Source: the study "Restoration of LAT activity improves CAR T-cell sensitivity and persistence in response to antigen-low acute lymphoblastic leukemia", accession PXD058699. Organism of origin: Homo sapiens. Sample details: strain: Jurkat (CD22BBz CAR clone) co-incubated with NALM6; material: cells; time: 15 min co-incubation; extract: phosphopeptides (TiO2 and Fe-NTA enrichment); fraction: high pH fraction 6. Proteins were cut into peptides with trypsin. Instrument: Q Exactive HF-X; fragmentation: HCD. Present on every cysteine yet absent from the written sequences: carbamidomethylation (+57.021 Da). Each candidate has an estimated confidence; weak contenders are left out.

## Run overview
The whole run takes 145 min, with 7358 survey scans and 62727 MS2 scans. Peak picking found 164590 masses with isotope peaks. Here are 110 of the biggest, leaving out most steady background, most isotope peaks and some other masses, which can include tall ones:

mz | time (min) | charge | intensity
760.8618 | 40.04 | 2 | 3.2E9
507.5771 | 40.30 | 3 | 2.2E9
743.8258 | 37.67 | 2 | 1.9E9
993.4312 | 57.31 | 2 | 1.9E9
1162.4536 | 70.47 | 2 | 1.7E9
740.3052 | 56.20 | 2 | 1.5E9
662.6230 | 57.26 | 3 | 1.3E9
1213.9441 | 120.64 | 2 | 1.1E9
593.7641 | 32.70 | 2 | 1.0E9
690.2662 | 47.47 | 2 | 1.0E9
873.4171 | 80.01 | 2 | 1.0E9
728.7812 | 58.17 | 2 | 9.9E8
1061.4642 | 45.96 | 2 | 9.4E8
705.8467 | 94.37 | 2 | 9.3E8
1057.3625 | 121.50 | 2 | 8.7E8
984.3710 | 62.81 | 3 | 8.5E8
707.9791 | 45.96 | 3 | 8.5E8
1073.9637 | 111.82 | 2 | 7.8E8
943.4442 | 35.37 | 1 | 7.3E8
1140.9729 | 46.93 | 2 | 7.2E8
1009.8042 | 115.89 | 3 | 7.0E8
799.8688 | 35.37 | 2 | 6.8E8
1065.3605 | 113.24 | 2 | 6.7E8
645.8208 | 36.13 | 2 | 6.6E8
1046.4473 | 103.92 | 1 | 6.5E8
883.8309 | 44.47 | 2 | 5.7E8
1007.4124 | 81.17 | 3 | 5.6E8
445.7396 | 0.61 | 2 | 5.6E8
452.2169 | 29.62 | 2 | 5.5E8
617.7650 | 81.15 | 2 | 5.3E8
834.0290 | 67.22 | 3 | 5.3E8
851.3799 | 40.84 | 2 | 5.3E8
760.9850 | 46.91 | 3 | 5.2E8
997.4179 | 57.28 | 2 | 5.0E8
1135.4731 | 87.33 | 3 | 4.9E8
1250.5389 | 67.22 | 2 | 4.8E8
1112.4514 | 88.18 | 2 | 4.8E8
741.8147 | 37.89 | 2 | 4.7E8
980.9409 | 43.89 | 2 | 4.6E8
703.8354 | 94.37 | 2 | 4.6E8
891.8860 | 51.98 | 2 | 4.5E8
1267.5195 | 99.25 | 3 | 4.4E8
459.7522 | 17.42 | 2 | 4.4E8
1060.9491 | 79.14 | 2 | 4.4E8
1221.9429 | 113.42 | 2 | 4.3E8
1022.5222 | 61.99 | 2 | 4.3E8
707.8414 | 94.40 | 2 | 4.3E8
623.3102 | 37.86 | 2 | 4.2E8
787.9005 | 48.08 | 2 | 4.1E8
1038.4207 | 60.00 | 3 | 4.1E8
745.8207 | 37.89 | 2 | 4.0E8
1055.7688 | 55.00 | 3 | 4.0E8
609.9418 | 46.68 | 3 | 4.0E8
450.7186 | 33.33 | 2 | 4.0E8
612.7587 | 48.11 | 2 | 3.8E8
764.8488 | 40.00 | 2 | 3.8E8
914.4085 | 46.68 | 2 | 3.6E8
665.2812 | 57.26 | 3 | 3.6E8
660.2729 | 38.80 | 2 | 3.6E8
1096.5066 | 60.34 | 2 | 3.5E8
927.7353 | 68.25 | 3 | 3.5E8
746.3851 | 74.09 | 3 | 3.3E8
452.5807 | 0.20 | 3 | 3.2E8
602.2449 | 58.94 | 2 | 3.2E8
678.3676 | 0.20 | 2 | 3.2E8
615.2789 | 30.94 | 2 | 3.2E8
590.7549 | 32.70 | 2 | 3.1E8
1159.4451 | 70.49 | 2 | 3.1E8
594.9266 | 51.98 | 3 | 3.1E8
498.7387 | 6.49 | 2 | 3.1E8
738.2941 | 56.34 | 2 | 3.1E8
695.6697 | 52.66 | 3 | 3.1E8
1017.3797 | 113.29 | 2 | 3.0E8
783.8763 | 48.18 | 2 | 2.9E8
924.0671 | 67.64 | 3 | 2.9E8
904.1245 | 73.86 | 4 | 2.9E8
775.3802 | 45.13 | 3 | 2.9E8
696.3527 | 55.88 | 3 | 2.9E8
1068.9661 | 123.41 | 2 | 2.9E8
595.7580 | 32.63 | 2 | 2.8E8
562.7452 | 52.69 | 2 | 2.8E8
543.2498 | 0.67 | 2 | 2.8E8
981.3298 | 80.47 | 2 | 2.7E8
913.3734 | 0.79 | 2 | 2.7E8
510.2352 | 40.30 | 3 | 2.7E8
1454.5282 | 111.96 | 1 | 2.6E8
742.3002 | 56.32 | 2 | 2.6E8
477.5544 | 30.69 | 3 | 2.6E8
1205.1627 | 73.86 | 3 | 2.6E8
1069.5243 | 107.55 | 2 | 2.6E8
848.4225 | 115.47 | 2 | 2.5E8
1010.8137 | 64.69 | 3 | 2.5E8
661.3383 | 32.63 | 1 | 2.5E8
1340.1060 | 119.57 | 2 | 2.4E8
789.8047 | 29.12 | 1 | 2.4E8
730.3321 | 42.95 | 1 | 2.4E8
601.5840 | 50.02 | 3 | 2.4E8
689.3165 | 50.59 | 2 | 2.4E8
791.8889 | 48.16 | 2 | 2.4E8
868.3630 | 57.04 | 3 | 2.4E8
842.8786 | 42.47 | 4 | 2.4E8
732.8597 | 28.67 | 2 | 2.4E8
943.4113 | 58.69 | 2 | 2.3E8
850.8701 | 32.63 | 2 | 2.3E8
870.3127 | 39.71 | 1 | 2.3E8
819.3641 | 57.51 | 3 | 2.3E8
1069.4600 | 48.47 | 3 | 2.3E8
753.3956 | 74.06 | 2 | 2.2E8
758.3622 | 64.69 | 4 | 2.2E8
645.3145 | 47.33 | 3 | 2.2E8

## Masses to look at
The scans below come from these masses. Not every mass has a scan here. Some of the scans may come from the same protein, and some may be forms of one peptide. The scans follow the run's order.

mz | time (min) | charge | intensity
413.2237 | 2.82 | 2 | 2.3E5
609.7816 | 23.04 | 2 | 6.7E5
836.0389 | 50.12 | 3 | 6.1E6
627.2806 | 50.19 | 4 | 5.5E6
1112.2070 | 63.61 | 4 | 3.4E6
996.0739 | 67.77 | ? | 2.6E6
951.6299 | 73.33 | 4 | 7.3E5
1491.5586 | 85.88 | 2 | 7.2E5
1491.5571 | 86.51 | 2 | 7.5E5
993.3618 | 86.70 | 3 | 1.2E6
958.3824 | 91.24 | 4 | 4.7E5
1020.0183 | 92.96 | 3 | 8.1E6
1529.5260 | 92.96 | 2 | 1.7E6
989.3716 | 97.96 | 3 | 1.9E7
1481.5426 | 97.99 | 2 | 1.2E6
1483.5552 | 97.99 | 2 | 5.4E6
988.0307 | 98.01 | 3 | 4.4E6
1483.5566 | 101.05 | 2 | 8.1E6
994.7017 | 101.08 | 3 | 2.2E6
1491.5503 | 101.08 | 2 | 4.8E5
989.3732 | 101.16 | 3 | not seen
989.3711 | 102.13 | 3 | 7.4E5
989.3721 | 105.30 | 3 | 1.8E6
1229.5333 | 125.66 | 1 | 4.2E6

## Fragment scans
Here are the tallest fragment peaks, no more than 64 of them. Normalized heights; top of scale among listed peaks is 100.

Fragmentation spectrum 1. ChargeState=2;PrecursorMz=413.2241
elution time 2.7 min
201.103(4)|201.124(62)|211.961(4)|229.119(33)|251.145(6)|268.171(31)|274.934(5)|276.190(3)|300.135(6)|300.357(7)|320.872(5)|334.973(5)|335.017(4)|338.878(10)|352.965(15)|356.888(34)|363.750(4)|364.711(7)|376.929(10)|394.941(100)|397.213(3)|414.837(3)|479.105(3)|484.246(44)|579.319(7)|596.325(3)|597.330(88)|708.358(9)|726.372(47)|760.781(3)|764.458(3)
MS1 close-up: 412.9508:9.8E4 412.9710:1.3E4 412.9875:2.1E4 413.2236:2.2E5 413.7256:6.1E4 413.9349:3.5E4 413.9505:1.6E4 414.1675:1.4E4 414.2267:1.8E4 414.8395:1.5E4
Leading candidate: VELSESR[+6.0201]
Confidence: 99%
Ion assignments: 201.124: a2, 229.119: b2, 251.145: y2-NH3, 268.171: y2, 397.213: y3, 484.246: y4, 579.319: y5-H2O, 597.330: y5, 708.358: y6-H2O, 726.372: y6

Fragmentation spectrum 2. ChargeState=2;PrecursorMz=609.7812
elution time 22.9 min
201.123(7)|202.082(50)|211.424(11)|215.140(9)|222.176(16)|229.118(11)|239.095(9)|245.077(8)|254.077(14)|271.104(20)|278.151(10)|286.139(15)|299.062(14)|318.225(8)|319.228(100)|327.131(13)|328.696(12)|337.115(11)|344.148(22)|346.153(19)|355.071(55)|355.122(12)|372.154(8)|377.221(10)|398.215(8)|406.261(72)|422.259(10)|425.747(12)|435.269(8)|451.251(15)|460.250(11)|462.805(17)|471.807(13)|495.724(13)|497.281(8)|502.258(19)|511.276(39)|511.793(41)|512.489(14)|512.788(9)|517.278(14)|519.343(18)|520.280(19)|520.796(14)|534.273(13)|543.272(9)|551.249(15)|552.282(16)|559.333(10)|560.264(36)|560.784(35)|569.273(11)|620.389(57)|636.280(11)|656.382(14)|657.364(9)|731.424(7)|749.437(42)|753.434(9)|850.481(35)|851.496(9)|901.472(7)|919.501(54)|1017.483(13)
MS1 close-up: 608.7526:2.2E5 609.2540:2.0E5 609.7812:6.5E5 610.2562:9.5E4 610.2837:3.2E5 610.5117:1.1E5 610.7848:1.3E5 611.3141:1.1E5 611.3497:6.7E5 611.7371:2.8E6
Leading candidate: SNS[+79.9663]TETLSPAK[+4.0251]
Confidence: 99%
Ion assignments: 201.123: internal LS, 202.082: b2, 215.140: internal TL, 222.176: y2, 271.104: b3-H3PO4, 319.228: y3, 372.154: b4-H3PO4, 406.261: y4, 425.747: y8^2, 517.278: y10-H3PO4^2, 519.343: y5, 620.389: y6, 731.424: y7-H2O, 749.437: y7, 850.481: y8, 919.501: y9-H3PO4, 1017.483: y9

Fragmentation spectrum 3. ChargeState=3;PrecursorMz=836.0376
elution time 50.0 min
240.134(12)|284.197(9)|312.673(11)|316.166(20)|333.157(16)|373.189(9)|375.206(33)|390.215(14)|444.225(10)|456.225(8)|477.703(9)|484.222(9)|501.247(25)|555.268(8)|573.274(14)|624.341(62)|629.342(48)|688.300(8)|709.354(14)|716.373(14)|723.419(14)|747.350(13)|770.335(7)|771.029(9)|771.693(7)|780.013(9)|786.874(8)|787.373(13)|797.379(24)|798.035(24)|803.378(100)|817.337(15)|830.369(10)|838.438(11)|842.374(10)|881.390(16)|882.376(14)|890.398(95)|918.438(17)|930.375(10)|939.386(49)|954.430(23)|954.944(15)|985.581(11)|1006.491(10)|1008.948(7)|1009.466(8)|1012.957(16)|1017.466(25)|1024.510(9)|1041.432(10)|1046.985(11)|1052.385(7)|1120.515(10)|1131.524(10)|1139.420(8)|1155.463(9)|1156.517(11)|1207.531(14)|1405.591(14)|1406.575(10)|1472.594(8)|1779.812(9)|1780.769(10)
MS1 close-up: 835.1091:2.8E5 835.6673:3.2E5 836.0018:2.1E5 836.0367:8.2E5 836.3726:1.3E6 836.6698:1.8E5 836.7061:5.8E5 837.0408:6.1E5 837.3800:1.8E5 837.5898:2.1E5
Leading candidate: PAFGQKPPLSTENSHEDES[+79.9663]PMK
Confidence: 99%
Ion assignments: 316.166: b3, 333.157: internal FGQ, 373.189: b4, 375.206: y3, 444.225: y4-H3PO4, 477.703: y8-H3PO4^2, 484.222: b5-NH3, 501.247: b5, 573.274: y5-H3PO4, 629.342: b6, 688.300: y6-H3PO4, 780.013: y20^3, 803.378: precursor-H3PO4^3, 817.337: y7-H3PO4, 830.369: precursor-NH3^3, 890.398: y16-H3PO4^2, 918.438: b17^2, 930.375: y16-H2O^2, 939.386: y16^2, 1017.466: b19-H3PO4^2, 1041.432: y9-H3PO4, 1046.985: y19-H3PO4^2, 1052.385: y8, 1120.515: y20-H3PO4^2, 1131.524: b21-H3PO4^2, 1139.420: y9, 1155.463: y10-H3PO4, 1472.594: y13-H3PO4, 1779.812: y16-H3PO4

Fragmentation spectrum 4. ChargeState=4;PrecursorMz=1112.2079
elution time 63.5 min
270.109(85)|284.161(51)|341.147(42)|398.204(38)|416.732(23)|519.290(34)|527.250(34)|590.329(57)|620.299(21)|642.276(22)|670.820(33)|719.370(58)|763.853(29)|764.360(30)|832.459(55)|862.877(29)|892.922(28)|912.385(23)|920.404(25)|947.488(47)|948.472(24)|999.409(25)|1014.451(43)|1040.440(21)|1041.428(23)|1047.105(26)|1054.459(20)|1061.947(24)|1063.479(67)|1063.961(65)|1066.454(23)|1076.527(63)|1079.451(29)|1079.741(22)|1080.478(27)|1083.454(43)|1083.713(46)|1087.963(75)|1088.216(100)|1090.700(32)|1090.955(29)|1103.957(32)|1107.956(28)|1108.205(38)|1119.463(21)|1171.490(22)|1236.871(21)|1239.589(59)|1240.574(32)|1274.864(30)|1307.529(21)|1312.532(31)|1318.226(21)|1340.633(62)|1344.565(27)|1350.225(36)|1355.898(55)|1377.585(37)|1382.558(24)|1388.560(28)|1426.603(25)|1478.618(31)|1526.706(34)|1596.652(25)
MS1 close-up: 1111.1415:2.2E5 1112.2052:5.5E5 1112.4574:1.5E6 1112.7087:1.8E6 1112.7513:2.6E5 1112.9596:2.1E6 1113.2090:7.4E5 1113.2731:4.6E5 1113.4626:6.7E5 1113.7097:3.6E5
Leading candidate: SPVNEDNQDGVTHSDGAGNLDEEQDS[+79.9663]EGETYEDIEASKER
Confidence: 85%
Ion assignments: 284.161: b3, 398.204: b4, 416.732: y7^2, 519.290: y4, 527.250: b5, 590.329: y5, 620.299: y10^2, 642.276: b6, 670.820: y11^2, 719.370: y6, 763.853: y13^2, 764.360: y13^2 13C, 832.459: y7, 862.877: y15-H3PO4^2, 920.404: y16-H3PO4^2, 947.488: y8, 999.409: b9, 1061.947: b21^2, 1076.527: y9, 1107.956: precursor-NH3^4, 1108.205: precursor-NH3^4 13C, 1239.589: y10, 1312.532: b25^2, 1340.633: y11, 1350.225: y36^3, 1388.560: y24-H2O^2, 1526.706: y13

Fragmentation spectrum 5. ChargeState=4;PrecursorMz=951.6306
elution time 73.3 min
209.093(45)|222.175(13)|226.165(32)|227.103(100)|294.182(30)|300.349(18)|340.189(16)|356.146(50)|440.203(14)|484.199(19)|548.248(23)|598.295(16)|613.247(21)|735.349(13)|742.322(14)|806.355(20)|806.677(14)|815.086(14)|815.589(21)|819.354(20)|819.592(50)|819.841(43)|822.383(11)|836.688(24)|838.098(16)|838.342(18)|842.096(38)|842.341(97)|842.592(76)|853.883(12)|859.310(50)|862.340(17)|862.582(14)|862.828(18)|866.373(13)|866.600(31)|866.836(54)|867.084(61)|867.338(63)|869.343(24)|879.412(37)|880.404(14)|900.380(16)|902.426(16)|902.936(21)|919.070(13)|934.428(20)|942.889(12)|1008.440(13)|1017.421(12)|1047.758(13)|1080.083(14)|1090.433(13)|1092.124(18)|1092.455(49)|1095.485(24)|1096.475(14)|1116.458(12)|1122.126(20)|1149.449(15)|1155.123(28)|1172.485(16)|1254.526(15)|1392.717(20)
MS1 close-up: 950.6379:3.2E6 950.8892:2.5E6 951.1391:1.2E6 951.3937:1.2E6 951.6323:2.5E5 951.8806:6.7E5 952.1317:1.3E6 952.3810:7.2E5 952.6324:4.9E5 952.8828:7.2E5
Leading candidate: not identified

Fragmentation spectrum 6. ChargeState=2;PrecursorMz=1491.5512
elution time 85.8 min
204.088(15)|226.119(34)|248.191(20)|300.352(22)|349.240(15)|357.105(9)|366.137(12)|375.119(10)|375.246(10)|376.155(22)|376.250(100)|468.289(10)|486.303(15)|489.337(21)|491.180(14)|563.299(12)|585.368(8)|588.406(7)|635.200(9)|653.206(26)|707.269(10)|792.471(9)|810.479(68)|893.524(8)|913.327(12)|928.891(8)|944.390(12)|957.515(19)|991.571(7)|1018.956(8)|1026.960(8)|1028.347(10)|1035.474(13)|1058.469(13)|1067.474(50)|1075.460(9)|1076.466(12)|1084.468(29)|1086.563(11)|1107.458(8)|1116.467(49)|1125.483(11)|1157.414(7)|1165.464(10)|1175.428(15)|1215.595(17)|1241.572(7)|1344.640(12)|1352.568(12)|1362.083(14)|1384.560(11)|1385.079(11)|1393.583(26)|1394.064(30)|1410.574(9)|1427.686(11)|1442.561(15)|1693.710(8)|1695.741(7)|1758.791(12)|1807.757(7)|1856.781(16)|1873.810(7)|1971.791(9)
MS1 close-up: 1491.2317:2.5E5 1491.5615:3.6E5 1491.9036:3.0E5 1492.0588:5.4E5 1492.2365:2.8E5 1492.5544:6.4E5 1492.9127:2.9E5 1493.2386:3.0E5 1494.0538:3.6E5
Leading candidate: DGDSYDPYDFS[+79.9663]DT[+79.9663]EEEM[+15.9949]PQVHTPK[+4.0251]
Confidence: 99%
Ion assignments: 248.191: y2, 349.240: y3, 357.105: b4-H2O, 375.119: b4, 376.155: internal YDP, 468.289: y4-H2O, 486.303: y4, 491.180: internal DPYD, 563.299: internal PQVHT, 585.368: y5, 635.200: b6-H2O, 653.206: b6, 792.471: y7-H2O, 810.479: y7, 893.524: y8-CH4SO, 913.327: b8, 928.891: y15-H3PO4^2, 957.515: y8, 1028.347: b9, 1086.563: y9, 1116.467: y18-H3PO4^2, 1157.414: b10-H2O, 1165.464: y18^2, 1175.428: b10, 1215.595: y10, 1344.640: y11, 1427.686: y12-H3PO4, 1442.561: precursor-H3PO4^2, 1856.781: y15-H3PO4, 1971.791: y16-H3PO4

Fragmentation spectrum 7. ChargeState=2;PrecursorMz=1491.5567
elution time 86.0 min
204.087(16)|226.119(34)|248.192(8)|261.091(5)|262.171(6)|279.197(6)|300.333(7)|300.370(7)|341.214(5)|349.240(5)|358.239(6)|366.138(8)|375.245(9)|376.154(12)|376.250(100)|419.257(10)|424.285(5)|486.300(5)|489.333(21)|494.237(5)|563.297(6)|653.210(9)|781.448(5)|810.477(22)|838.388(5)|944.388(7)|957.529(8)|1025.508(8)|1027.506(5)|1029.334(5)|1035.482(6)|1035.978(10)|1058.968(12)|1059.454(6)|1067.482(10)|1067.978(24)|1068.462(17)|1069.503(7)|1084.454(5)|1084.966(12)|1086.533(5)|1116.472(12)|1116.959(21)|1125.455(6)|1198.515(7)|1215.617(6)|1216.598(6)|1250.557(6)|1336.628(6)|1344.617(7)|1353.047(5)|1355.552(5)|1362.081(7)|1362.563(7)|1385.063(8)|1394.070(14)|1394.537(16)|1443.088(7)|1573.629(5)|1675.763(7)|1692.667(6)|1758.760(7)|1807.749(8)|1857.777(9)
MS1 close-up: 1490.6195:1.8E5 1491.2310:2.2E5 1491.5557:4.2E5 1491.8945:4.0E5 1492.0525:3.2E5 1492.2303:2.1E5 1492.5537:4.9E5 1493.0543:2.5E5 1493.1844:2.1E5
Leading candidate: DGDSYDPYDFS[+79.9663]DT[+79.9663]EEEM[+15.9949]PQVHTPK[+4.0251]
Confidence: 45%
Other contenders: DGDSYDPY[+79.9663]DFS[+79.9663]DTEEEM[+15.9949]PQVHTPK[+4.0251] (prob. 25%); DGDSYDPY[+79.9663]DFSDT[+79.9663]EEEM[+15.9949]PQVHTPK[+4.0251] (prob. 15%)
Positional isomers that this scan does not fully resolve.
Ion assignments (top candidate): 248.192: y2, 349.240: y3, 486.300: y4, 653.210: b6, 810.477: y7, 957.529: y8, 1116.472: y18-H3PO4^2, 1215.617: y10, 1344.617: y11, 1385.063: y23-H3PO4^2

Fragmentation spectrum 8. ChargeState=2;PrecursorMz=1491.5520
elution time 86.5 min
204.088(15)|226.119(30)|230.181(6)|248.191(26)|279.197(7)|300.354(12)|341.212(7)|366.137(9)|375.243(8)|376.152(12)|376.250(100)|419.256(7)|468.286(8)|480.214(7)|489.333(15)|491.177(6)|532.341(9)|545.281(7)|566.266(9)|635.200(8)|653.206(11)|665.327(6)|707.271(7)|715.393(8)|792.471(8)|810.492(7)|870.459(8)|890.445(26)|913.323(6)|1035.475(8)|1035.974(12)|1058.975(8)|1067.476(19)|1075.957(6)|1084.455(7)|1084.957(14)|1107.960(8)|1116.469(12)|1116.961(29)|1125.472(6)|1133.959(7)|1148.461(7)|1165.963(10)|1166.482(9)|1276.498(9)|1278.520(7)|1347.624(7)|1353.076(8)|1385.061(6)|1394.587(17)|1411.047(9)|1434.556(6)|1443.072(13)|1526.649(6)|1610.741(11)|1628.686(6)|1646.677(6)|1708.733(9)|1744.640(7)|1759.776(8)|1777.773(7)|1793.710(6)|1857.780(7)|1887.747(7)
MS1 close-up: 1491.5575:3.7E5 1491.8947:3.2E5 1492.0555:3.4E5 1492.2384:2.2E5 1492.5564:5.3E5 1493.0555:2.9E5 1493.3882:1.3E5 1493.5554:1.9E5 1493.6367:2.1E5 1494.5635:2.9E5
The same precursor as scan 6. A modification may sit on another residue here, which would move the fragments between the two sites. Shared peaks include that scan's b6, b8 and y2.
Leading candidate: DGDSYDPYDFS[+79.9663]DTEEEM[+15.9949]PQVHT[+79.9663]PK[+4.0251]
Confidence: 50%
Other contenders: DGDSYDPYDFSDT[+79.9663]EEEM[+15.9949]PQVHT[+79.9663]PK[+4.0251] (prob. 30%); DGDSYDPY[+79.9663]DFSDTEEEM[+15.9949]PQVHT[+79.9663]PK[+4.0251] (prob. 5%)
Positional isomers that this scan does not fully resolve.
Ion assignments (top candidate): 230.181: y2-H2O, 248.191: y2, 468.286: y4-H3PO4, 566.266: y4, 635.200: b6-H2O, 653.206: b6, 665.327: y5, 792.471: y7-H3PO4, 890.445: y7, 913.323: b8, 1116.469: y18-H3PO4^2

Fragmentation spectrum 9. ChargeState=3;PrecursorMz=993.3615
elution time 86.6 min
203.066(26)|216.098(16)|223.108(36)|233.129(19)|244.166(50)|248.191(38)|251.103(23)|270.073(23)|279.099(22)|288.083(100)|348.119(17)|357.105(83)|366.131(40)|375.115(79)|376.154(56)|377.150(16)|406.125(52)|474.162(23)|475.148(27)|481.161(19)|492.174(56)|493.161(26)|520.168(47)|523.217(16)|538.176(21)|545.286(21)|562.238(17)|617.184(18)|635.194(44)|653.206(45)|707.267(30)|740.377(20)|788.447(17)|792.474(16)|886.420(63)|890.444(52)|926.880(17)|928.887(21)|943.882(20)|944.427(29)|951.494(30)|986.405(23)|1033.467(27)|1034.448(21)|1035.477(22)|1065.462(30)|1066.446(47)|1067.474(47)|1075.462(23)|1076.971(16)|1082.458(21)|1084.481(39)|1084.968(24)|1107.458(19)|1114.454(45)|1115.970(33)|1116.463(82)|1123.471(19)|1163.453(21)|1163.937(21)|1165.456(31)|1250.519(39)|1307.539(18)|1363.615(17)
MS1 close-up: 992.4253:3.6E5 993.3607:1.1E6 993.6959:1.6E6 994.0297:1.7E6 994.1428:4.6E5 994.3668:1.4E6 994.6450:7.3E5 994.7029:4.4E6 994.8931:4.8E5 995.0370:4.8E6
Against scan 6, this peptide measures about 4.03 Da lighter. The peaks in common include scan 6's b4 and b6. Moved by the same mass: scan 6's y2 to 244.166.
Leading candidate: DGDSYDPYDFS[+79.9663]DTEEEM[+15.9949]PQVHT[+79.9663]PK
Confidence: 55%
Other contenders: DGDSYDPYDFSDT[+79.9663]EEEM[+15.9949]PQVHT[+79.9663]PK (prob. 30%)
Positional isomers that this scan does not fully resolve.
Ion assignments (top candidate): 244.166: y2, 270.073: b3-H2O, 288.083: b3, 348.119: internal DSY-H2O, 357.105: b4-H2O, 366.131: internal DSY, 375.115: b4, 376.154: internal YDP, 406.125: internal EEM[+15.9949], 481.161: internal DSYD, 520.168: b5-H2O, 523.217: internal PYDF, 538.176: b5, 562.238: y4, 635.194: b6-H2O, 653.206: b6, 788.447: y7-H3PO4, 886.420: y7, 926.880: y15-H3PO4^2, 1114.454: y18-H3PO4^2

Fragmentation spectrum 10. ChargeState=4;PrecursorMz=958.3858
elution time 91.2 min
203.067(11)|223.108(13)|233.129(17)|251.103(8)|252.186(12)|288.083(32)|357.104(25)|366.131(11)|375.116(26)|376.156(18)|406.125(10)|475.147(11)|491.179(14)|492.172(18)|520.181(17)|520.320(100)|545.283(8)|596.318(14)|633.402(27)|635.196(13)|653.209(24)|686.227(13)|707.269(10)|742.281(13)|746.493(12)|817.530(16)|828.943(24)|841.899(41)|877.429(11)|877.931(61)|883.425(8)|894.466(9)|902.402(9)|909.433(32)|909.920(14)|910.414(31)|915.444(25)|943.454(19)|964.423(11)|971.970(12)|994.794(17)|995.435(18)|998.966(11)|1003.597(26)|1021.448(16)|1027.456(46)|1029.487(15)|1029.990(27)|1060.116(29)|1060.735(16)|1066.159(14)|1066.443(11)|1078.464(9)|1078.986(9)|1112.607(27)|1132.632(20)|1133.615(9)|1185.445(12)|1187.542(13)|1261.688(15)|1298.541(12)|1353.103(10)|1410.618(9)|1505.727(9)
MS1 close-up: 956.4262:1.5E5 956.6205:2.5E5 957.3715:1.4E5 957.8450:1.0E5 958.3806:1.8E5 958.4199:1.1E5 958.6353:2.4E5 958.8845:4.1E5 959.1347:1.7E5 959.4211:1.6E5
Leading candidate: DGDSYDPYDFS[+79.9663]DTEEEMPQVHT[+79.9663]PK[+4.0251]TADSQETK[+4.0251]
Confidence: 75%
Other contenders: DGDSYDPYDFSDT[+79.9663]EEEMPQVHT[+79.9663]PK[+4.0251]TADSQETK[+4.0251] (prob. 15%)
Positional isomers that this scan does not fully resolve.
Ion assignments (top candidate): 252.186: y2, 288.083: b3, 357.104: b4-H2O, 366.131: internal DSY, 375.116: b4, 491.179: internal DPYD, 596.318: y5, 635.196: b6-H2O, 653.209: b6, 828.943: y15-H3PO4^2, 877.931: y15^2, 883.425: y8, 894.466: y16-H3PO4^2, 943.454: y16^2, 998.966: y17-H2O^2, 1060.116: y26^3, 1112.607: y10, 1187.542: y20^2, 1353.103: y23-H3PO4^2, 1410.618: y24-H3PO4^2

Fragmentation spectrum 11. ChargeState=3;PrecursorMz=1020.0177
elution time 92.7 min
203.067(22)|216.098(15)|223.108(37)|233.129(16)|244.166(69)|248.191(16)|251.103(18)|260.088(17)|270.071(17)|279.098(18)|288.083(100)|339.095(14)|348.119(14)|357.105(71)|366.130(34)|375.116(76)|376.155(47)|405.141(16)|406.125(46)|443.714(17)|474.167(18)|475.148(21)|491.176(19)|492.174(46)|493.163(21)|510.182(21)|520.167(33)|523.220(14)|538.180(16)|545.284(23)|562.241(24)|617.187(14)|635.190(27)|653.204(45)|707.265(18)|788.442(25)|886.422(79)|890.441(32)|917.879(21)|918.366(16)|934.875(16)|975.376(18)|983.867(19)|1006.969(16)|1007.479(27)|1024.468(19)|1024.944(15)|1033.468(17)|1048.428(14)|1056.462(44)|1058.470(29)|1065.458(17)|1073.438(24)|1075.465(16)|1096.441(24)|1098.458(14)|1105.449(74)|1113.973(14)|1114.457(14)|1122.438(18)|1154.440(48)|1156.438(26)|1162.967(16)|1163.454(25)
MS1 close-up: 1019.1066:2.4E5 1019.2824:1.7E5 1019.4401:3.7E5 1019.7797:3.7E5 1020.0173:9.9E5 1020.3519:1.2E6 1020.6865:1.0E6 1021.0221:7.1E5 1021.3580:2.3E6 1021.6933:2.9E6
Leading candidate: DGDSYDPYDFS[+79.9663]DT[+79.9663]EEEM[+15.9949]PQVHT[+79.9663]PK
Confidence: 40%
Other contenders: DGDSYDPY[+79.9663]DFS[+79.9663]DTEEEM[+15.9949]PQVHT[+79.9663]PK (prob. 25%); DGDSYDPY[+79.9663]DFSDT[+79.9663]EEEM[+15.9949]PQVHT[+79.9663]PK (prob. 15%)
Positional isomers that this scan does not fully resolve.
Ion assignments (top candidate): 244.166: y2, 260.088: a3, 270.071: b3-H2O, 288.083: b3, 348.119: internal DSY-H2O, 357.105: b4-H2O, 366.130: internal DSY, 375.116: b4, 443.714: y7^2, 491.176: internal DPYD, 510.182: a5, 520.167: b5-H2O, 523.220: internal PYDF, 538.180: b5, 562.241: y4, 635.190: b6-H2O, 653.204: b6, 788.442: y7-H3PO4, 886.422: y7, 1154.440: y18-H3PO4^2

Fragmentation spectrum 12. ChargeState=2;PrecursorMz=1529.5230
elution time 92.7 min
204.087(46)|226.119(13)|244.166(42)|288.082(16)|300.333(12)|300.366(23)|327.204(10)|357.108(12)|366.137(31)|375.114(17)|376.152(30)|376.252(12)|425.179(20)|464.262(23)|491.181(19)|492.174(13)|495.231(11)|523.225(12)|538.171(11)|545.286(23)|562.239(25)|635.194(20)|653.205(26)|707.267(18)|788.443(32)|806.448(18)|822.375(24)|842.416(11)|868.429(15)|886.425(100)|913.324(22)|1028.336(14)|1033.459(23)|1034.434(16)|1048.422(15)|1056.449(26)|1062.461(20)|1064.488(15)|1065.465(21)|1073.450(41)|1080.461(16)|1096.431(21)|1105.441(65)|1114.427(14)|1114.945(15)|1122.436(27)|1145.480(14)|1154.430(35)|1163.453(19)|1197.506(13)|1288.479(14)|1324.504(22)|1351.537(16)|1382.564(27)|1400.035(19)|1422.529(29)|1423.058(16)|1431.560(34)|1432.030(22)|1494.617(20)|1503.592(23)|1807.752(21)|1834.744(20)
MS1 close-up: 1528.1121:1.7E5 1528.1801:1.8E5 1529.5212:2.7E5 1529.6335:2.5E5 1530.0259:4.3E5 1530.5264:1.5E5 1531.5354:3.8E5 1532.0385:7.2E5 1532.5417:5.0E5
Compared with scan 6, this peptide measures about 75.94 Da heavier. The peaks in common include that scan's b4, b6, b8 and b9. Shifted by that mass: that scan's y3 to 425.179, y4 to 562.239, y7 to 886.425, y8 to 1033.459.
Leading candidate: DGDSYDPYDFS[+79.9663]DT[+79.9663]EEEM[+15.9949]PQVHT[+79.9663]PK
Confidence: 85%
Ion assignments: 244.166: y2, 288.082: b3, 327.204: y3-H3PO4, 357.108: b4-H2O, 375.114: b4, 376.152: internal YDP, 425.179: y3, 464.262: y4-H3PO4, 491.181: internal DPYD, 538.171: b5, 562.239: y4, 635.194: b6-H2O, 653.205: b6, 788.443: y7-H3PO4, 886.425: y7, 913.324: b8, 1028.336: b9, 1033.459: y8, 1145.480: y9-NH3, 1154.430: y18-H3PO4^2, 1503.592: y12-H3PO4

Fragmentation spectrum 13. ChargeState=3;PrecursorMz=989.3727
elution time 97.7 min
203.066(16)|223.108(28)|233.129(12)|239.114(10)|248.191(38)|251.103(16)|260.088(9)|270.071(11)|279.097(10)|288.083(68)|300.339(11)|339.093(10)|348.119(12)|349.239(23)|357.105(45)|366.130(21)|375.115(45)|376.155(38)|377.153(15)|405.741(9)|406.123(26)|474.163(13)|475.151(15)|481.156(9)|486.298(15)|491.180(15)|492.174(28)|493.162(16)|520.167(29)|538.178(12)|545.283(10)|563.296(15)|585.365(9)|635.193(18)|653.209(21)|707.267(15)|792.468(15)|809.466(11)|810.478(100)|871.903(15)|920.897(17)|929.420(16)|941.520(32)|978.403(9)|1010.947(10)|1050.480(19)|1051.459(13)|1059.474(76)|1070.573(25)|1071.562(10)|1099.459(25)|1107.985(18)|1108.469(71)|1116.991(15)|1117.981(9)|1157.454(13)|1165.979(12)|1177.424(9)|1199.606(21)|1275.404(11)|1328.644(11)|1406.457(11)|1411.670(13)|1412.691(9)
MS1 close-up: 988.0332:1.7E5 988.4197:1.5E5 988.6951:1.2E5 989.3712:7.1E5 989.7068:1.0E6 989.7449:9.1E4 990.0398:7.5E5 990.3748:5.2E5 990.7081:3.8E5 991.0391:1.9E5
Against scan 6, this peptide measures about 15.99 Da lighter. The peaks in common include that scan's b4, b6, y2, y3, y4, y5 and y7. Moved by the same mass, divided by the ion's charge: scan 6's y8 to 941.520, y10 to 1199.606, y11 to 1328.644, y18^2 to 1157.454.
Leading candidate: DGDSYDPYDFS[+79.9663]DT[+79.9663]EEEMPQVHTPK[+4.0251]
Confidence: 95%
Ion assignments: 203.066: internal DS, 223.108: internal SY-CO, 239.114: internal HT, 248.191: y2, 251.103: internal SY, 260.088: a3, 270.071: b3-H2O, 279.097: internal YD, 288.083: b3, 348.119: internal DSY-H2O, 349.239: y3, 357.105: b4-H2O, 366.130: internal DSY, 375.115: b4, 405.741: y7^2, 481.156: internal DSYD, 486.298: y4, 491.180: internal DPYD, 520.167: b5-H2O, 538.178: b5, 563.296: internal PQVHT, 585.365: y5, 635.193: b6-H2O, 653.209: b6, 792.468: y7-H2O, 810.478: y7, 920.897: y15-H3PO4^2, 941.520: y8, 978.403: y16-H3PO4^2, 1108.469: y18-H3PO4^2, 1157.454: y18^2, 1165.979: y19-H3PO4^2, 1199.606: y10, 1328.644: y11

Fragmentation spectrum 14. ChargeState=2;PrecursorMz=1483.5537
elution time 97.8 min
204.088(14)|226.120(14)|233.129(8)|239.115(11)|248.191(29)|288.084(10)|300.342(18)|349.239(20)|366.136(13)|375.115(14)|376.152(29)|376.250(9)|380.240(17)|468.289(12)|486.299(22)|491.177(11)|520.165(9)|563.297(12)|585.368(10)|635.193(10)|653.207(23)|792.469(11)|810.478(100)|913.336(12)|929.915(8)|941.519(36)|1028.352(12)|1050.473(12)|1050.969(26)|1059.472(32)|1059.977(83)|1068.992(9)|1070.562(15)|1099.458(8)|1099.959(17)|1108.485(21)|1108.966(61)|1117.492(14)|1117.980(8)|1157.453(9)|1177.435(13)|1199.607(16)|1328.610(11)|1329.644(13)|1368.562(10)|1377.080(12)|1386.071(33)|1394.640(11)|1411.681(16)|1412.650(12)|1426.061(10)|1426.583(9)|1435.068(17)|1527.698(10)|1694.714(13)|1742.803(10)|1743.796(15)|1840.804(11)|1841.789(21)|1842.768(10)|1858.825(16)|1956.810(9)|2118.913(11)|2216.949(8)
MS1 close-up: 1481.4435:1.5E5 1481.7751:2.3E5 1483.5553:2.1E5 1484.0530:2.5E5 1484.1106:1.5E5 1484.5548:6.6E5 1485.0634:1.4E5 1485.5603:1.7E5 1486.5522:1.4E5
The same neutral mass as scan 13, at another charge and at about the same time. The peaks in common include scan 13's y2, y3, y4, y5, y7, y8, y10 and y18^2.
Leading candidate: DGDSYDPYDFS[+79.9663]DT[+79.9663]EEEMPQVHTPK[+4.0251]
Confidence: 98%
Ion assignments: 248.191: y2, 288.084: b3, 349.239: y3, 375.115: b4, 376.152: internal YDP, 468.289: y4-H2O, 486.299: y4, 491.177: internal DPYD, 520.165: b5-H2O, 563.297: internal PQVHT, 585.368: y5, 635.193: b6-H2O, 653.207: b6, 792.469: y7-H2O, 810.478: y7, 913.336: b8, 941.519: y8, 1028.352: b9, 1070.562: y9, 1157.453: y18^2, 1199.607: y10, 1411.681: y12-H3PO4, 1840.804: y15-H3PO4

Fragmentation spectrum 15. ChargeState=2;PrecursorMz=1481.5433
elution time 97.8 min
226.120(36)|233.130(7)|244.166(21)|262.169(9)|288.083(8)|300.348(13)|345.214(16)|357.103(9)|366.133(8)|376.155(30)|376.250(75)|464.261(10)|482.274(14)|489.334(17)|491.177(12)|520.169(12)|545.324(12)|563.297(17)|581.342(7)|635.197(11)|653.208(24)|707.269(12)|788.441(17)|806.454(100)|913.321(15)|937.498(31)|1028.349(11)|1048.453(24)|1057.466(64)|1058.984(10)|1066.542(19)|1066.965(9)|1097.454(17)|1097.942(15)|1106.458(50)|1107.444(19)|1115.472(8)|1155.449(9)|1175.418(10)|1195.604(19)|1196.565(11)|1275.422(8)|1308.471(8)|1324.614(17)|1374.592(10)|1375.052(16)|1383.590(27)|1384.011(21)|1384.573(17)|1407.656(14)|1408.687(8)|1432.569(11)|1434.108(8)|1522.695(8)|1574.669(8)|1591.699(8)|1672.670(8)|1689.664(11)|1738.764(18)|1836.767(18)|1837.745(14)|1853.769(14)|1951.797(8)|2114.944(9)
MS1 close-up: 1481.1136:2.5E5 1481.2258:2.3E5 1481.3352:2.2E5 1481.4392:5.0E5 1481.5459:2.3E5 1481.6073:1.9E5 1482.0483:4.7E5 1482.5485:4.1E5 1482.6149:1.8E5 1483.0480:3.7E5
Compared with scan 14, the neutral mass is about 4.02 Da lighter. Recurring here: scan 14's b3, b6, b8 and b9. Moved by the same mass: scan 14's y2 to 244.166, y3 to 345.214, y4 to 482.274, y5 to 581.342, y7 to 806.454.
Leading candidate: DGDSYDPYDFS[+79.9663]DT[+79.9663]EEEMPQVHTPK
Confidence: 99%
Ion assignments: 226.120: internal PQ, 244.166: y2, 288.083: b3, 345.214: y3, 357.103: b4-H2O, 366.133: internal DSY, 464.261: y4-H2O, 482.274: y4, 491.177: internal DPYD, 520.169: b5-H2O, 563.297: internal PQVHT, 581.342: y5, 635.197: b6-H2O, 653.208: b6, 788.441: y7-H2O, 806.454: y7, 913.321: b8, 937.498: y8, 1028.349: b9, 1066.542: y9, 1106.458: y18-H3PO4^2, 1155.449: y18^2, 1175.418: b10, 1324.614: y11, 1375.052: y23-H3PO4^2, 1407.656: y12-H3PO4, 1432.569: precursor-H3PO4^2, 1522.695: y13-H3PO4, 1836.767: y15-H3PO4, 1951.797: y16-H3PO4

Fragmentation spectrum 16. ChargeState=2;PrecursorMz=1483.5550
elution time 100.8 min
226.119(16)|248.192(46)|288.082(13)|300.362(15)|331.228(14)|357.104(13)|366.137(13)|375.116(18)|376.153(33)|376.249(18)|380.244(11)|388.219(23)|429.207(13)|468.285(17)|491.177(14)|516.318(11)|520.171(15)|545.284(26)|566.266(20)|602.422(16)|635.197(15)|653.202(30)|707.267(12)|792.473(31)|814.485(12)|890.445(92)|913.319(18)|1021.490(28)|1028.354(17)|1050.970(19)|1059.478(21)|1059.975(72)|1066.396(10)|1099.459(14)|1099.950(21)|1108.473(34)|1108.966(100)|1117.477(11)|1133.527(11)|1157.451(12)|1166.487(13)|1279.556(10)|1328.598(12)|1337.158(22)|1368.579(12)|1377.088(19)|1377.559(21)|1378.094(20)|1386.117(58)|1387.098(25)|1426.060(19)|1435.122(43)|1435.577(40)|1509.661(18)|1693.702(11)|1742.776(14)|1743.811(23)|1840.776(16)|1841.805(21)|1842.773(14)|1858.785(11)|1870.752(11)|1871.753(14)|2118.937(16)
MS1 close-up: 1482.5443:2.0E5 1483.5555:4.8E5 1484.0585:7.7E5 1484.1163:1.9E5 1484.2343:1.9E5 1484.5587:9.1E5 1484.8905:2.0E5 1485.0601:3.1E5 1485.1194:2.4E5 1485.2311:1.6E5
Same neutral mass as scan 13, in a different charge state, but 3 min later. A modification may sit on another residue here, which would move the fragments between the two sites. Recurring here: that scan's b3, b4, b6, y2 and y18^2.
Leading candidate: DGDSYDPYDFS[+79.9663]DTEEEMPQVHT[+79.9663]PK[+4.0251]
Confidence: 95%
Ion assignments: 248.192: y2, 288.082: b3, 331.228: y3-H3PO4, 357.104: b4-H2O, 375.116: b4, 376.153: internal YDP, 429.207: y3, 468.285: y4-H3PO4, 491.177: internal DPYD, 520.171: b5-H2O, 566.266: y4, 635.197: b6-H2O, 653.202: b6, 792.473: y7-H3PO4, 890.445: y7, 913.319: b8, 1021.490: y8, 1028.354: b9, 1108.473: y18-H3PO4^2, 1157.451: y18^2, 1279.556: y10, 1426.060: y23^2, 1509.661: y12, 1693.702: y14-H3PO4, 1840.776: y15-H3PO4

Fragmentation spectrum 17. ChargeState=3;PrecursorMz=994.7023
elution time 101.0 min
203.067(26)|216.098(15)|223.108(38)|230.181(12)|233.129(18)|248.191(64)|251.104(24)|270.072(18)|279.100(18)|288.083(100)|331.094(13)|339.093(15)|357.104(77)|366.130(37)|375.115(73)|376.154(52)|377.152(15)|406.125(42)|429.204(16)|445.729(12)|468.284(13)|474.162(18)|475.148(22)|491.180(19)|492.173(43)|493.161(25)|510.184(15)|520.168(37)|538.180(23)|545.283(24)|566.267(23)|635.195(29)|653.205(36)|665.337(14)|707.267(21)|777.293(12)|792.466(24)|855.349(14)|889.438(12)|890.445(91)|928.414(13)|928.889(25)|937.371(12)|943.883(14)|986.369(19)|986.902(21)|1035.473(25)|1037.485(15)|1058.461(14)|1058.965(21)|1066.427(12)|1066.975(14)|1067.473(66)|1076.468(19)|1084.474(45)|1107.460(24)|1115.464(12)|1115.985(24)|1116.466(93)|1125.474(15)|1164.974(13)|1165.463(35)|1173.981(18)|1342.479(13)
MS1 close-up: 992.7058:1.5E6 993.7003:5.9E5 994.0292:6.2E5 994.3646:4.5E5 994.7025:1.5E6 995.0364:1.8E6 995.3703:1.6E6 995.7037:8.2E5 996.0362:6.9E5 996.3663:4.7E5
Same neutral mass as scan 6, at another charge, but 15 min later. A modification may sit on another residue here, which would move the fragments between the two sites. Shared peaks include scan 6's b4, b6, y2 and y18^2.
Leading candidate: DGDSYDPYDFS[+79.9663]DTEEEM[+15.9949]PQVHT[+79.9663]PK[+4.0251]
Confidence: 65%
Other contenders: DGDSYDPYDFSDT[+79.9663]EEEM[+15.9949]PQVHT[+79.9663]PK[+4.0251] (prob. 30%)
Positional isomers that this scan does not fully resolve.
Ion assignments (top candidate): 203.067: internal DS, 223.108: internal SY-CO, 230.181: y2-H2O, 248.191: y2, 251.104: internal SY, 270.072: b3-H2O, 279.100: internal YD, 288.083: b3, 357.104: b4-H2O, 366.130: internal DSY, 375.115: b4, 376.154: internal YDP, 429.204: y3, 445.729: y7^2, 468.284: y4-H3PO4, 491.180: internal DPYD, 510.184: a5, 520.168: b5-H2O, 538.180: b5, 566.267: y4, 635.195: b6-H2O, 653.205: b6, 665.337: y5, 792.466: y7-H3PO4, 855.349: y14-H3PO4^2, 890.445: y7, 928.889: y15-H3PO4^2, 1037.485: y8, 1116.466: y18-H3PO4^2, 1165.463: y18^2, 1173.981: y19-H3PO4^2

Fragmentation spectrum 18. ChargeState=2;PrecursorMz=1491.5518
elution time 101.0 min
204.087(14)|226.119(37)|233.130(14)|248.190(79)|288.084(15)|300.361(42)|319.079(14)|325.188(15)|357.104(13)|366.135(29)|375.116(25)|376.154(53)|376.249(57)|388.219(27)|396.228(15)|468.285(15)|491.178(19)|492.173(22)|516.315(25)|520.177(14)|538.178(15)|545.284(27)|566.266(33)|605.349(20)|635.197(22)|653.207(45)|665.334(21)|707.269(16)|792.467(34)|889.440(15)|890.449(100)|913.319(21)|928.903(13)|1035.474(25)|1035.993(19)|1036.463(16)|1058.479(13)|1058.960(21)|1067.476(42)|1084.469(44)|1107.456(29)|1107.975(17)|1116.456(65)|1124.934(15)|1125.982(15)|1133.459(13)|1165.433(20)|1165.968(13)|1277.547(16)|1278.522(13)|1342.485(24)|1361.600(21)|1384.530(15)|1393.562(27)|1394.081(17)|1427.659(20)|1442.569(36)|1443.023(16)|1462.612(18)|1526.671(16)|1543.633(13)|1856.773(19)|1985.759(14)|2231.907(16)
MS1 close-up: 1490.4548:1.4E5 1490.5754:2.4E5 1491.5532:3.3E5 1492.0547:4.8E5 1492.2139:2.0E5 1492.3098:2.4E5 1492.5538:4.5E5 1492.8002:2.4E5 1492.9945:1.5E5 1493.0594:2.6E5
The same precursor as scan 6, but 15 min later. A modification may sit on another residue here, which would move the fragments between the two sites. Recurring here: that scan's b4, b6, b8 and y2.
Leading candidate: DGDSYDPYDFS[+79.9663]DTEEEM[+15.9949]PQVHT[+79.9663]PK[+4.0251]
Confidence: 75%
Other contenders: DGDSYDPYDFSDT[+79.9663]EEEM[+15.9949]PQVHT[+79.9663]PK[+4.0251] (prob. 15%)
Positional isomers that this scan does not fully resolve.
Ion assignments (top candidate): 226.119: internal PQ, 248.190: y2, 288.084: b3, 319.079: internal HT[+79.9663], 325.188: internal PQV, 357.104: b4-H2O, 375.116: b4, 376.154: internal YDP, 468.285: y4-H3PO4, 491.178: internal DPYD, 520.177: b5-H2O, 538.178: b5, 566.266: y4, 635.197: b6-H2O, 653.207: b6, 665.334: y5, 792.467: y7-H3PO4, 890.449: y7, 913.319: b8, 928.903: y15-H3PO4^2, 1116.456: y18-H3PO4^2, 1133.459: y18-CH4SO^2, 1165.433: y18^2, 1277.547: y10-H2O, 1278.522: y10-NH3, 1427.659: y12-H3PO4, 1442.569: precursor-H3PO4^2, 1856.773: y15-H3PO4, 2231.907: y18-H3PO4

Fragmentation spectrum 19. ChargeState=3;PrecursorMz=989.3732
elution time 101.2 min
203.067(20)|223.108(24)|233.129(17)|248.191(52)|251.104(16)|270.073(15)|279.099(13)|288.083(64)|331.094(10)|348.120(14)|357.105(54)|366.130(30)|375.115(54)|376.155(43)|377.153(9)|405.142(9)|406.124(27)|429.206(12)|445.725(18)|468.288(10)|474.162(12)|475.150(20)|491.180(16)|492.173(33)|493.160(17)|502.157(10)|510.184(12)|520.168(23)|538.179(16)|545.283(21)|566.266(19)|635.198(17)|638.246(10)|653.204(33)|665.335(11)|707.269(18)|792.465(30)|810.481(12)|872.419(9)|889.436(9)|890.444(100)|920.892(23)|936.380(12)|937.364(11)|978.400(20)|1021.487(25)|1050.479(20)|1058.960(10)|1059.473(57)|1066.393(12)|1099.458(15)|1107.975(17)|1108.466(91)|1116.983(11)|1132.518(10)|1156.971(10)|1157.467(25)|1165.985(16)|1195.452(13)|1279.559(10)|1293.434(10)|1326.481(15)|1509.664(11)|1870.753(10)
Same precursor as scan 13, but 3 min later. A modification may sit on another residue here, which would move the fragments between the two sites. Shared peaks include that scan's b3, b4, b5, b6 and y2.
Leading candidate: DGDSYDPYDFS[+79.9663]DTEEEMPQVHT[+79.9663]PK[+4.0251]
Confidence: 90%
Other contenders: DGDSYDPYDFSDT[+79.9663]EEEMPQVHT[+79.9663]PK[+4.0251] (prob. 10%)
Positional isomers that this scan does not fully resolve.
Ion assignments (top candidate): 203.067: internal DS, 223.108: internal SY-CO, 248.191: y2, 251.104: internal SY, 270.073: b3-H2O, 279.099: internal YD, 288.083: b3, 348.120: internal DSY-H2O, 357.105: b4-H2O, 366.130: internal DSY, 375.115: b4, 429.206: y3, 445.725: y7^2, 468.288: y4-H3PO4, 491.180: internal DPYD, 510.184: a5, 520.168: b5-H2O, 538.179: b5, 566.266: y4, 635.198: b6-H2O, 653.204: b6, 665.335: y5, 792.465: y7-H3PO4, 890.444: y7, 920.892: y15-H3PO4^2, 978.400: y16-H3PO4^2, 1021.487: y8, 1108.466: y18-H3PO4^2, 1132.518: y9-H2O, 1165.985: y19-H3PO4^2, 1279.559: y10, 1509.664: y12

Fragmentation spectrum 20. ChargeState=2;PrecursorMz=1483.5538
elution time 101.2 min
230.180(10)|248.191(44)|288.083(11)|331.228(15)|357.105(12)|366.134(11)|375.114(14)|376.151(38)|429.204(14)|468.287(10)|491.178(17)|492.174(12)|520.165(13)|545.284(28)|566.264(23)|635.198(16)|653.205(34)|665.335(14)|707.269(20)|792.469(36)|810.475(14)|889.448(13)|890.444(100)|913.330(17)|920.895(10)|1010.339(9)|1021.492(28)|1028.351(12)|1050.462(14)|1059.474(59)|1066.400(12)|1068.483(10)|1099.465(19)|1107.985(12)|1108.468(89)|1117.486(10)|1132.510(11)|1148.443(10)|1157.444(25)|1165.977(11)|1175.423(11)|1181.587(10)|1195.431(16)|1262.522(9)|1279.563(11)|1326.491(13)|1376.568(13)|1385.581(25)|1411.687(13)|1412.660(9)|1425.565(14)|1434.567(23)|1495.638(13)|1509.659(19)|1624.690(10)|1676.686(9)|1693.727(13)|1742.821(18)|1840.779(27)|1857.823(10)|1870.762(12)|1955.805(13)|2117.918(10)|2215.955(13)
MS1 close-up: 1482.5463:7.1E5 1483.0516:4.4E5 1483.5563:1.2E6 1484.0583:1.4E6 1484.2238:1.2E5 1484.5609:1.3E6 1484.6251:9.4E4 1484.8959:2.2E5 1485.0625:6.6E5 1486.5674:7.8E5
The same precursor as scan 14, but 3 min later. A modification may sit on another residue here, which would move the fragments between the two sites. Shared peaks include scan 14's b3, b4, b6, b8, b9, y2 and y18^2.
Leading candidate: DGDSYDPYDFS[+79.9663]DTEEEMPQVHT[+79.9663]PK[+4.0251]
Confidence: 99%
Ion assignments: 230.180: y2-H2O, 248.191: y2, 288.083: b3, 331.228: y3-H3PO4, 357.105: b4-H2O, 375.114: b4, 376.151: internal YDP, 429.204: y3, 468.287: y4-H3PO4, 491.178: internal DPYD, 520.165: b5-H2O, 566.264: y4, 635.198: b6-H2O, 653.205: b6, 665.335: y5, 792.469: y7-H3PO4, 890.444: y7, 913.330: b8, 920.895: y15-H3PO4^2, 1010.339: b9-H2O, 1021.492: y8, 1028.351: b9, 1108.468: y18-H3PO4^2, 1132.510: y9-H2O, 1148.443: y18-H2O^2, 1157.444: y18^2, 1165.977: y19-H3PO4^2, 1175.423: b10, 1181.587: y10-H3PO4, 1279.563: y10, 1411.687: y12-H3PO4, 1434.567: precursor-H3PO4^2, 1509.659: y12, 1624.690: y13, 1693.727: y14-H3PO4, 1840.779: y15-H3PO4, 1955.805: y16-H3PO4

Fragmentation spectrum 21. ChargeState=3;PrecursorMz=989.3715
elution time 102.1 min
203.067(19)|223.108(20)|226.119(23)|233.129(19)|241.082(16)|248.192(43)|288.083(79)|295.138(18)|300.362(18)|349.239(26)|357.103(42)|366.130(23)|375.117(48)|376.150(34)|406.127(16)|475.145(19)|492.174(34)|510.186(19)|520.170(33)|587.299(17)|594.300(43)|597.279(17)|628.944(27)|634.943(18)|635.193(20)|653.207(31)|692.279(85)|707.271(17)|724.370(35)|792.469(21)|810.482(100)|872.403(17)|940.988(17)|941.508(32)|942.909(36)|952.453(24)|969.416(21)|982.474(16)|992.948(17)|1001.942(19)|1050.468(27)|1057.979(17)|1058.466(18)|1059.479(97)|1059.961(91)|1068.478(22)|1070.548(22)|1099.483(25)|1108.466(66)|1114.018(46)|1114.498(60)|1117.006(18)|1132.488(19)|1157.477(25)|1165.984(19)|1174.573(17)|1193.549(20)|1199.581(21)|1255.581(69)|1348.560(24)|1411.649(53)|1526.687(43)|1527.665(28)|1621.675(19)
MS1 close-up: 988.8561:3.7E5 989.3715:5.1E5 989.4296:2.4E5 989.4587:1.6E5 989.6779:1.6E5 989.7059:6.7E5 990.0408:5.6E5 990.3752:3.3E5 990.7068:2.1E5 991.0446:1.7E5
Leading candidate: DGDSYDPYDFS[+79.9663]DT[+79.9663]EEEMPQVHTPK[+4.0251]
Confidence: 50%
Other contenders: DGDSYDPY[+79.9663]DFS[+79.9663]DTEEEMPQVHTPK[+4.0251] (prob. 30%); DGDSYDPY[+79.9663]DFSDT[+79.9663]EEEMPQVHTPK[+4.0251] (prob. 20%)
Positional isomers that this scan does not fully resolve.
Ion assignments (top candidate): 248.192: y2, 288.083: b3, 349.239: y3, 357.103: b4-H2O, 366.130: internal DSY, 375.117: b4, 376.150: internal YDP, 520.170: b5-H2O, 635.193: b6-H2O, 653.207: b6, 792.469: y7-H2O, 810.482: y7, 941.508: y8, 1070.548: y9, 1108.466: y18-H3PO4^2, 1165.984: y19-H3PO4^2, 1199.581: y10, 1348.560: y22-H3PO4^2, 1526.687: y13-H3PO4

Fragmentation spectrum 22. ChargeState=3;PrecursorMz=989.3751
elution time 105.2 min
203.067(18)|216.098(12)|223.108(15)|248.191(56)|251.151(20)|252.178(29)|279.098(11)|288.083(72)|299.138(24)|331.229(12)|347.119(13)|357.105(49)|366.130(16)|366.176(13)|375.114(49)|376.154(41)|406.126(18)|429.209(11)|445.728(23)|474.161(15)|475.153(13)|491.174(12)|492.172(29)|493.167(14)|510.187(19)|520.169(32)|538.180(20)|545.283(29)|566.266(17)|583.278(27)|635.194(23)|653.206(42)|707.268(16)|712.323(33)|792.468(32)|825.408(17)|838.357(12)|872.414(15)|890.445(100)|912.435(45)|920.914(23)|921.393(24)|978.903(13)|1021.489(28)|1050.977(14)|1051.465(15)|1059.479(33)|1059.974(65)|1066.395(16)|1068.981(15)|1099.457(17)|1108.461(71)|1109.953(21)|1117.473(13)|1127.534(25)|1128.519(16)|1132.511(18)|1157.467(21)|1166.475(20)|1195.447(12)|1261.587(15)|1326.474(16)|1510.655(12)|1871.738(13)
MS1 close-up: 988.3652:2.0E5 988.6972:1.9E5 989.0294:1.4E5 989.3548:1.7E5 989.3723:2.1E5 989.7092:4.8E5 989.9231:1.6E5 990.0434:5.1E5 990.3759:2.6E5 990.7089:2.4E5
Leading candidate: DGDSYDPYDFS[+79.9663]DTEEEMPQVHT[+79.9663]PK[+4.0251]
Confidence: 40%
Other contenders: DGDSYDPYDFSDT[+79.9663]EEEMPQVHT[+79.9663]PK[+4.0251] (prob. 30%); DGDSYDPY[+79.9663]DFSDTEEEMPQVHT[+79.9663]PK[+4.0251] (prob. 20%)
Positional isomers that this scan does not fully resolve.
Ion assignments (top candidate): 203.067: internal DS, 248.191: y2, 279.098: internal YD, 288.083: b3, 331.229: y3-H3PO4, 347.119: a4, 357.105: b4-H2O, 366.130: internal DSY, 375.114: b4, 376.154: internal YDP, 429.209: y3, 445.728: y7^2, 510.187: a5, 520.169: b5-H2O, 538.180: b5, 566.266: y4, 635.194: b6-H2O, 653.206: b6, 792.468: y7-H3PO4, 890.445: y7, 1021.489: y8, 1108.461: y18-H3PO4^2, 1132.511: y9-H2O, 1157.467: y18^2

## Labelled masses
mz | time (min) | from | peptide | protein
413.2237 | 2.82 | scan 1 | VELSESR[+6.0201] | MCM3
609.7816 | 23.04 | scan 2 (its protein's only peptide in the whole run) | SNS[+79.9663]TETLSPAK[+4.0251] | ADAM22 (rests on one peptide)
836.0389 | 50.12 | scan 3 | PAFGQKPPLSTENSHEDES[+79.9663]PMK | FYB1
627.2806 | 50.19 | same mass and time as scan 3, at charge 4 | PAFGQKPPLSTENSHEDES[+79.9663]PMK | FYB1
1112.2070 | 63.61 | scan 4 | SPVNEDNQDGVTHSDGAGNLDEEQDS[+79.9663]EGETYEDIEASKER | FYB1
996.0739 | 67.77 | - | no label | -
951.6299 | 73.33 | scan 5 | no label | -
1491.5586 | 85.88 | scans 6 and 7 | DGDSYDPYDFS[+79.9663]DT[+79.9663]EEEM[+15.9949]PQVHTPK[+4.0251] | MCM3
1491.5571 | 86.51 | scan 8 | DGDSYDPYDFS[+79.9663]DTEEEM[+15.9949]PQVHT[+79.9663]PK[+4.0251] (site uncertain) | MCM3
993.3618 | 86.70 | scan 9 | DGDSYDPYDFS[+79.9663]DTEEEM[+15.9949]PQVHT[+79.9663]PK (site uncertain) | MCM3
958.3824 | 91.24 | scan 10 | DGDSYDPYDFS[+79.9663]DTEEEMPQVHT[+79.9663]PK[+4.0251]TADSQETK[+4.0251] (site uncertain) | MCM3
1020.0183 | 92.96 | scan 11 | DGDSYDPYDFS[+79.9663]DT[+79.9663]EEEM[+15.9949]PQVHT[+79.9663]PK (site uncertain) | MCM3
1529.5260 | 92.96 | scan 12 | DGDSYDPYDFS[+79.9663]DT[+79.9663]EEEM[+15.9949]PQVHT[+79.9663]PK | MCM3
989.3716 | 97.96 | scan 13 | DGDSYDPYDFS[+79.9663]DT[+79.9663]EEEMPQVHTPK[+4.0251] | MCM3
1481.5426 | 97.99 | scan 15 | DGDSYDPYDFS[+79.9663]DT[+79.9663]EEEMPQVHTPK | MCM3
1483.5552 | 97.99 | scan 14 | DGDSYDPYDFS[+79.9663]DT[+79.9663]EEEMPQVHTPK[+4.0251] | MCM3
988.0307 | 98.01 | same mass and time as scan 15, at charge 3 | DGDSYDPYDFS[+79.9663]DT[+79.9663]EEEMPQVHTPK | MCM3
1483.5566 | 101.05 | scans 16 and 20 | DGDSYDPYDFS[+79.9663]DTEEEMPQVHT[+79.9663]PK[+4.0251] | MCM3
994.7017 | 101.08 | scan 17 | DGDSYDPYDFS[+79.9663]DTEEEM[+15.9949]PQVHT[+79.9663]PK[+4.0251] (site uncertain) | MCM3
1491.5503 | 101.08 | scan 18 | DGDSYDPYDFS[+79.9663]DTEEEM[+15.9949]PQVHT[+79.9663]PK[+4.0251] (site uncertain) | MCM3
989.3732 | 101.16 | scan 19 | DGDSYDPYDFS[+79.9663]DTEEEMPQVHT[+79.9663]PK[+4.0251] (site uncertain) | MCM3
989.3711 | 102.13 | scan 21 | DGDSYDPYDFS[+79.9663]DT[+79.9663]EEEMPQVHTPK[+4.0251] (site uncertain) | MCM3
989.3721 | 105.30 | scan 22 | DGDSYDPYDFS[+79.9663]DTEEEMPQVHT[+79.9663]PK[+4.0251] (site uncertain) | MCM3
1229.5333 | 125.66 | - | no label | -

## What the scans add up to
- Scans 1, 6, 7, 8, 9, 10, 11, 12, 13, 14, 15, 16, 17, 18, 19, 20, 21 and 22: 3 peptides of DNA replication licensing factor MCM3 (MCM3, P25205). These scans cover residues 701-732 and 737-743 of its 808 residues.
- Scans 3 and 4: 2 peptides of FYN-binding protein 1 (FYB1, O15117). These scans cover residues 196-217 and 432-471 of its 783 residues.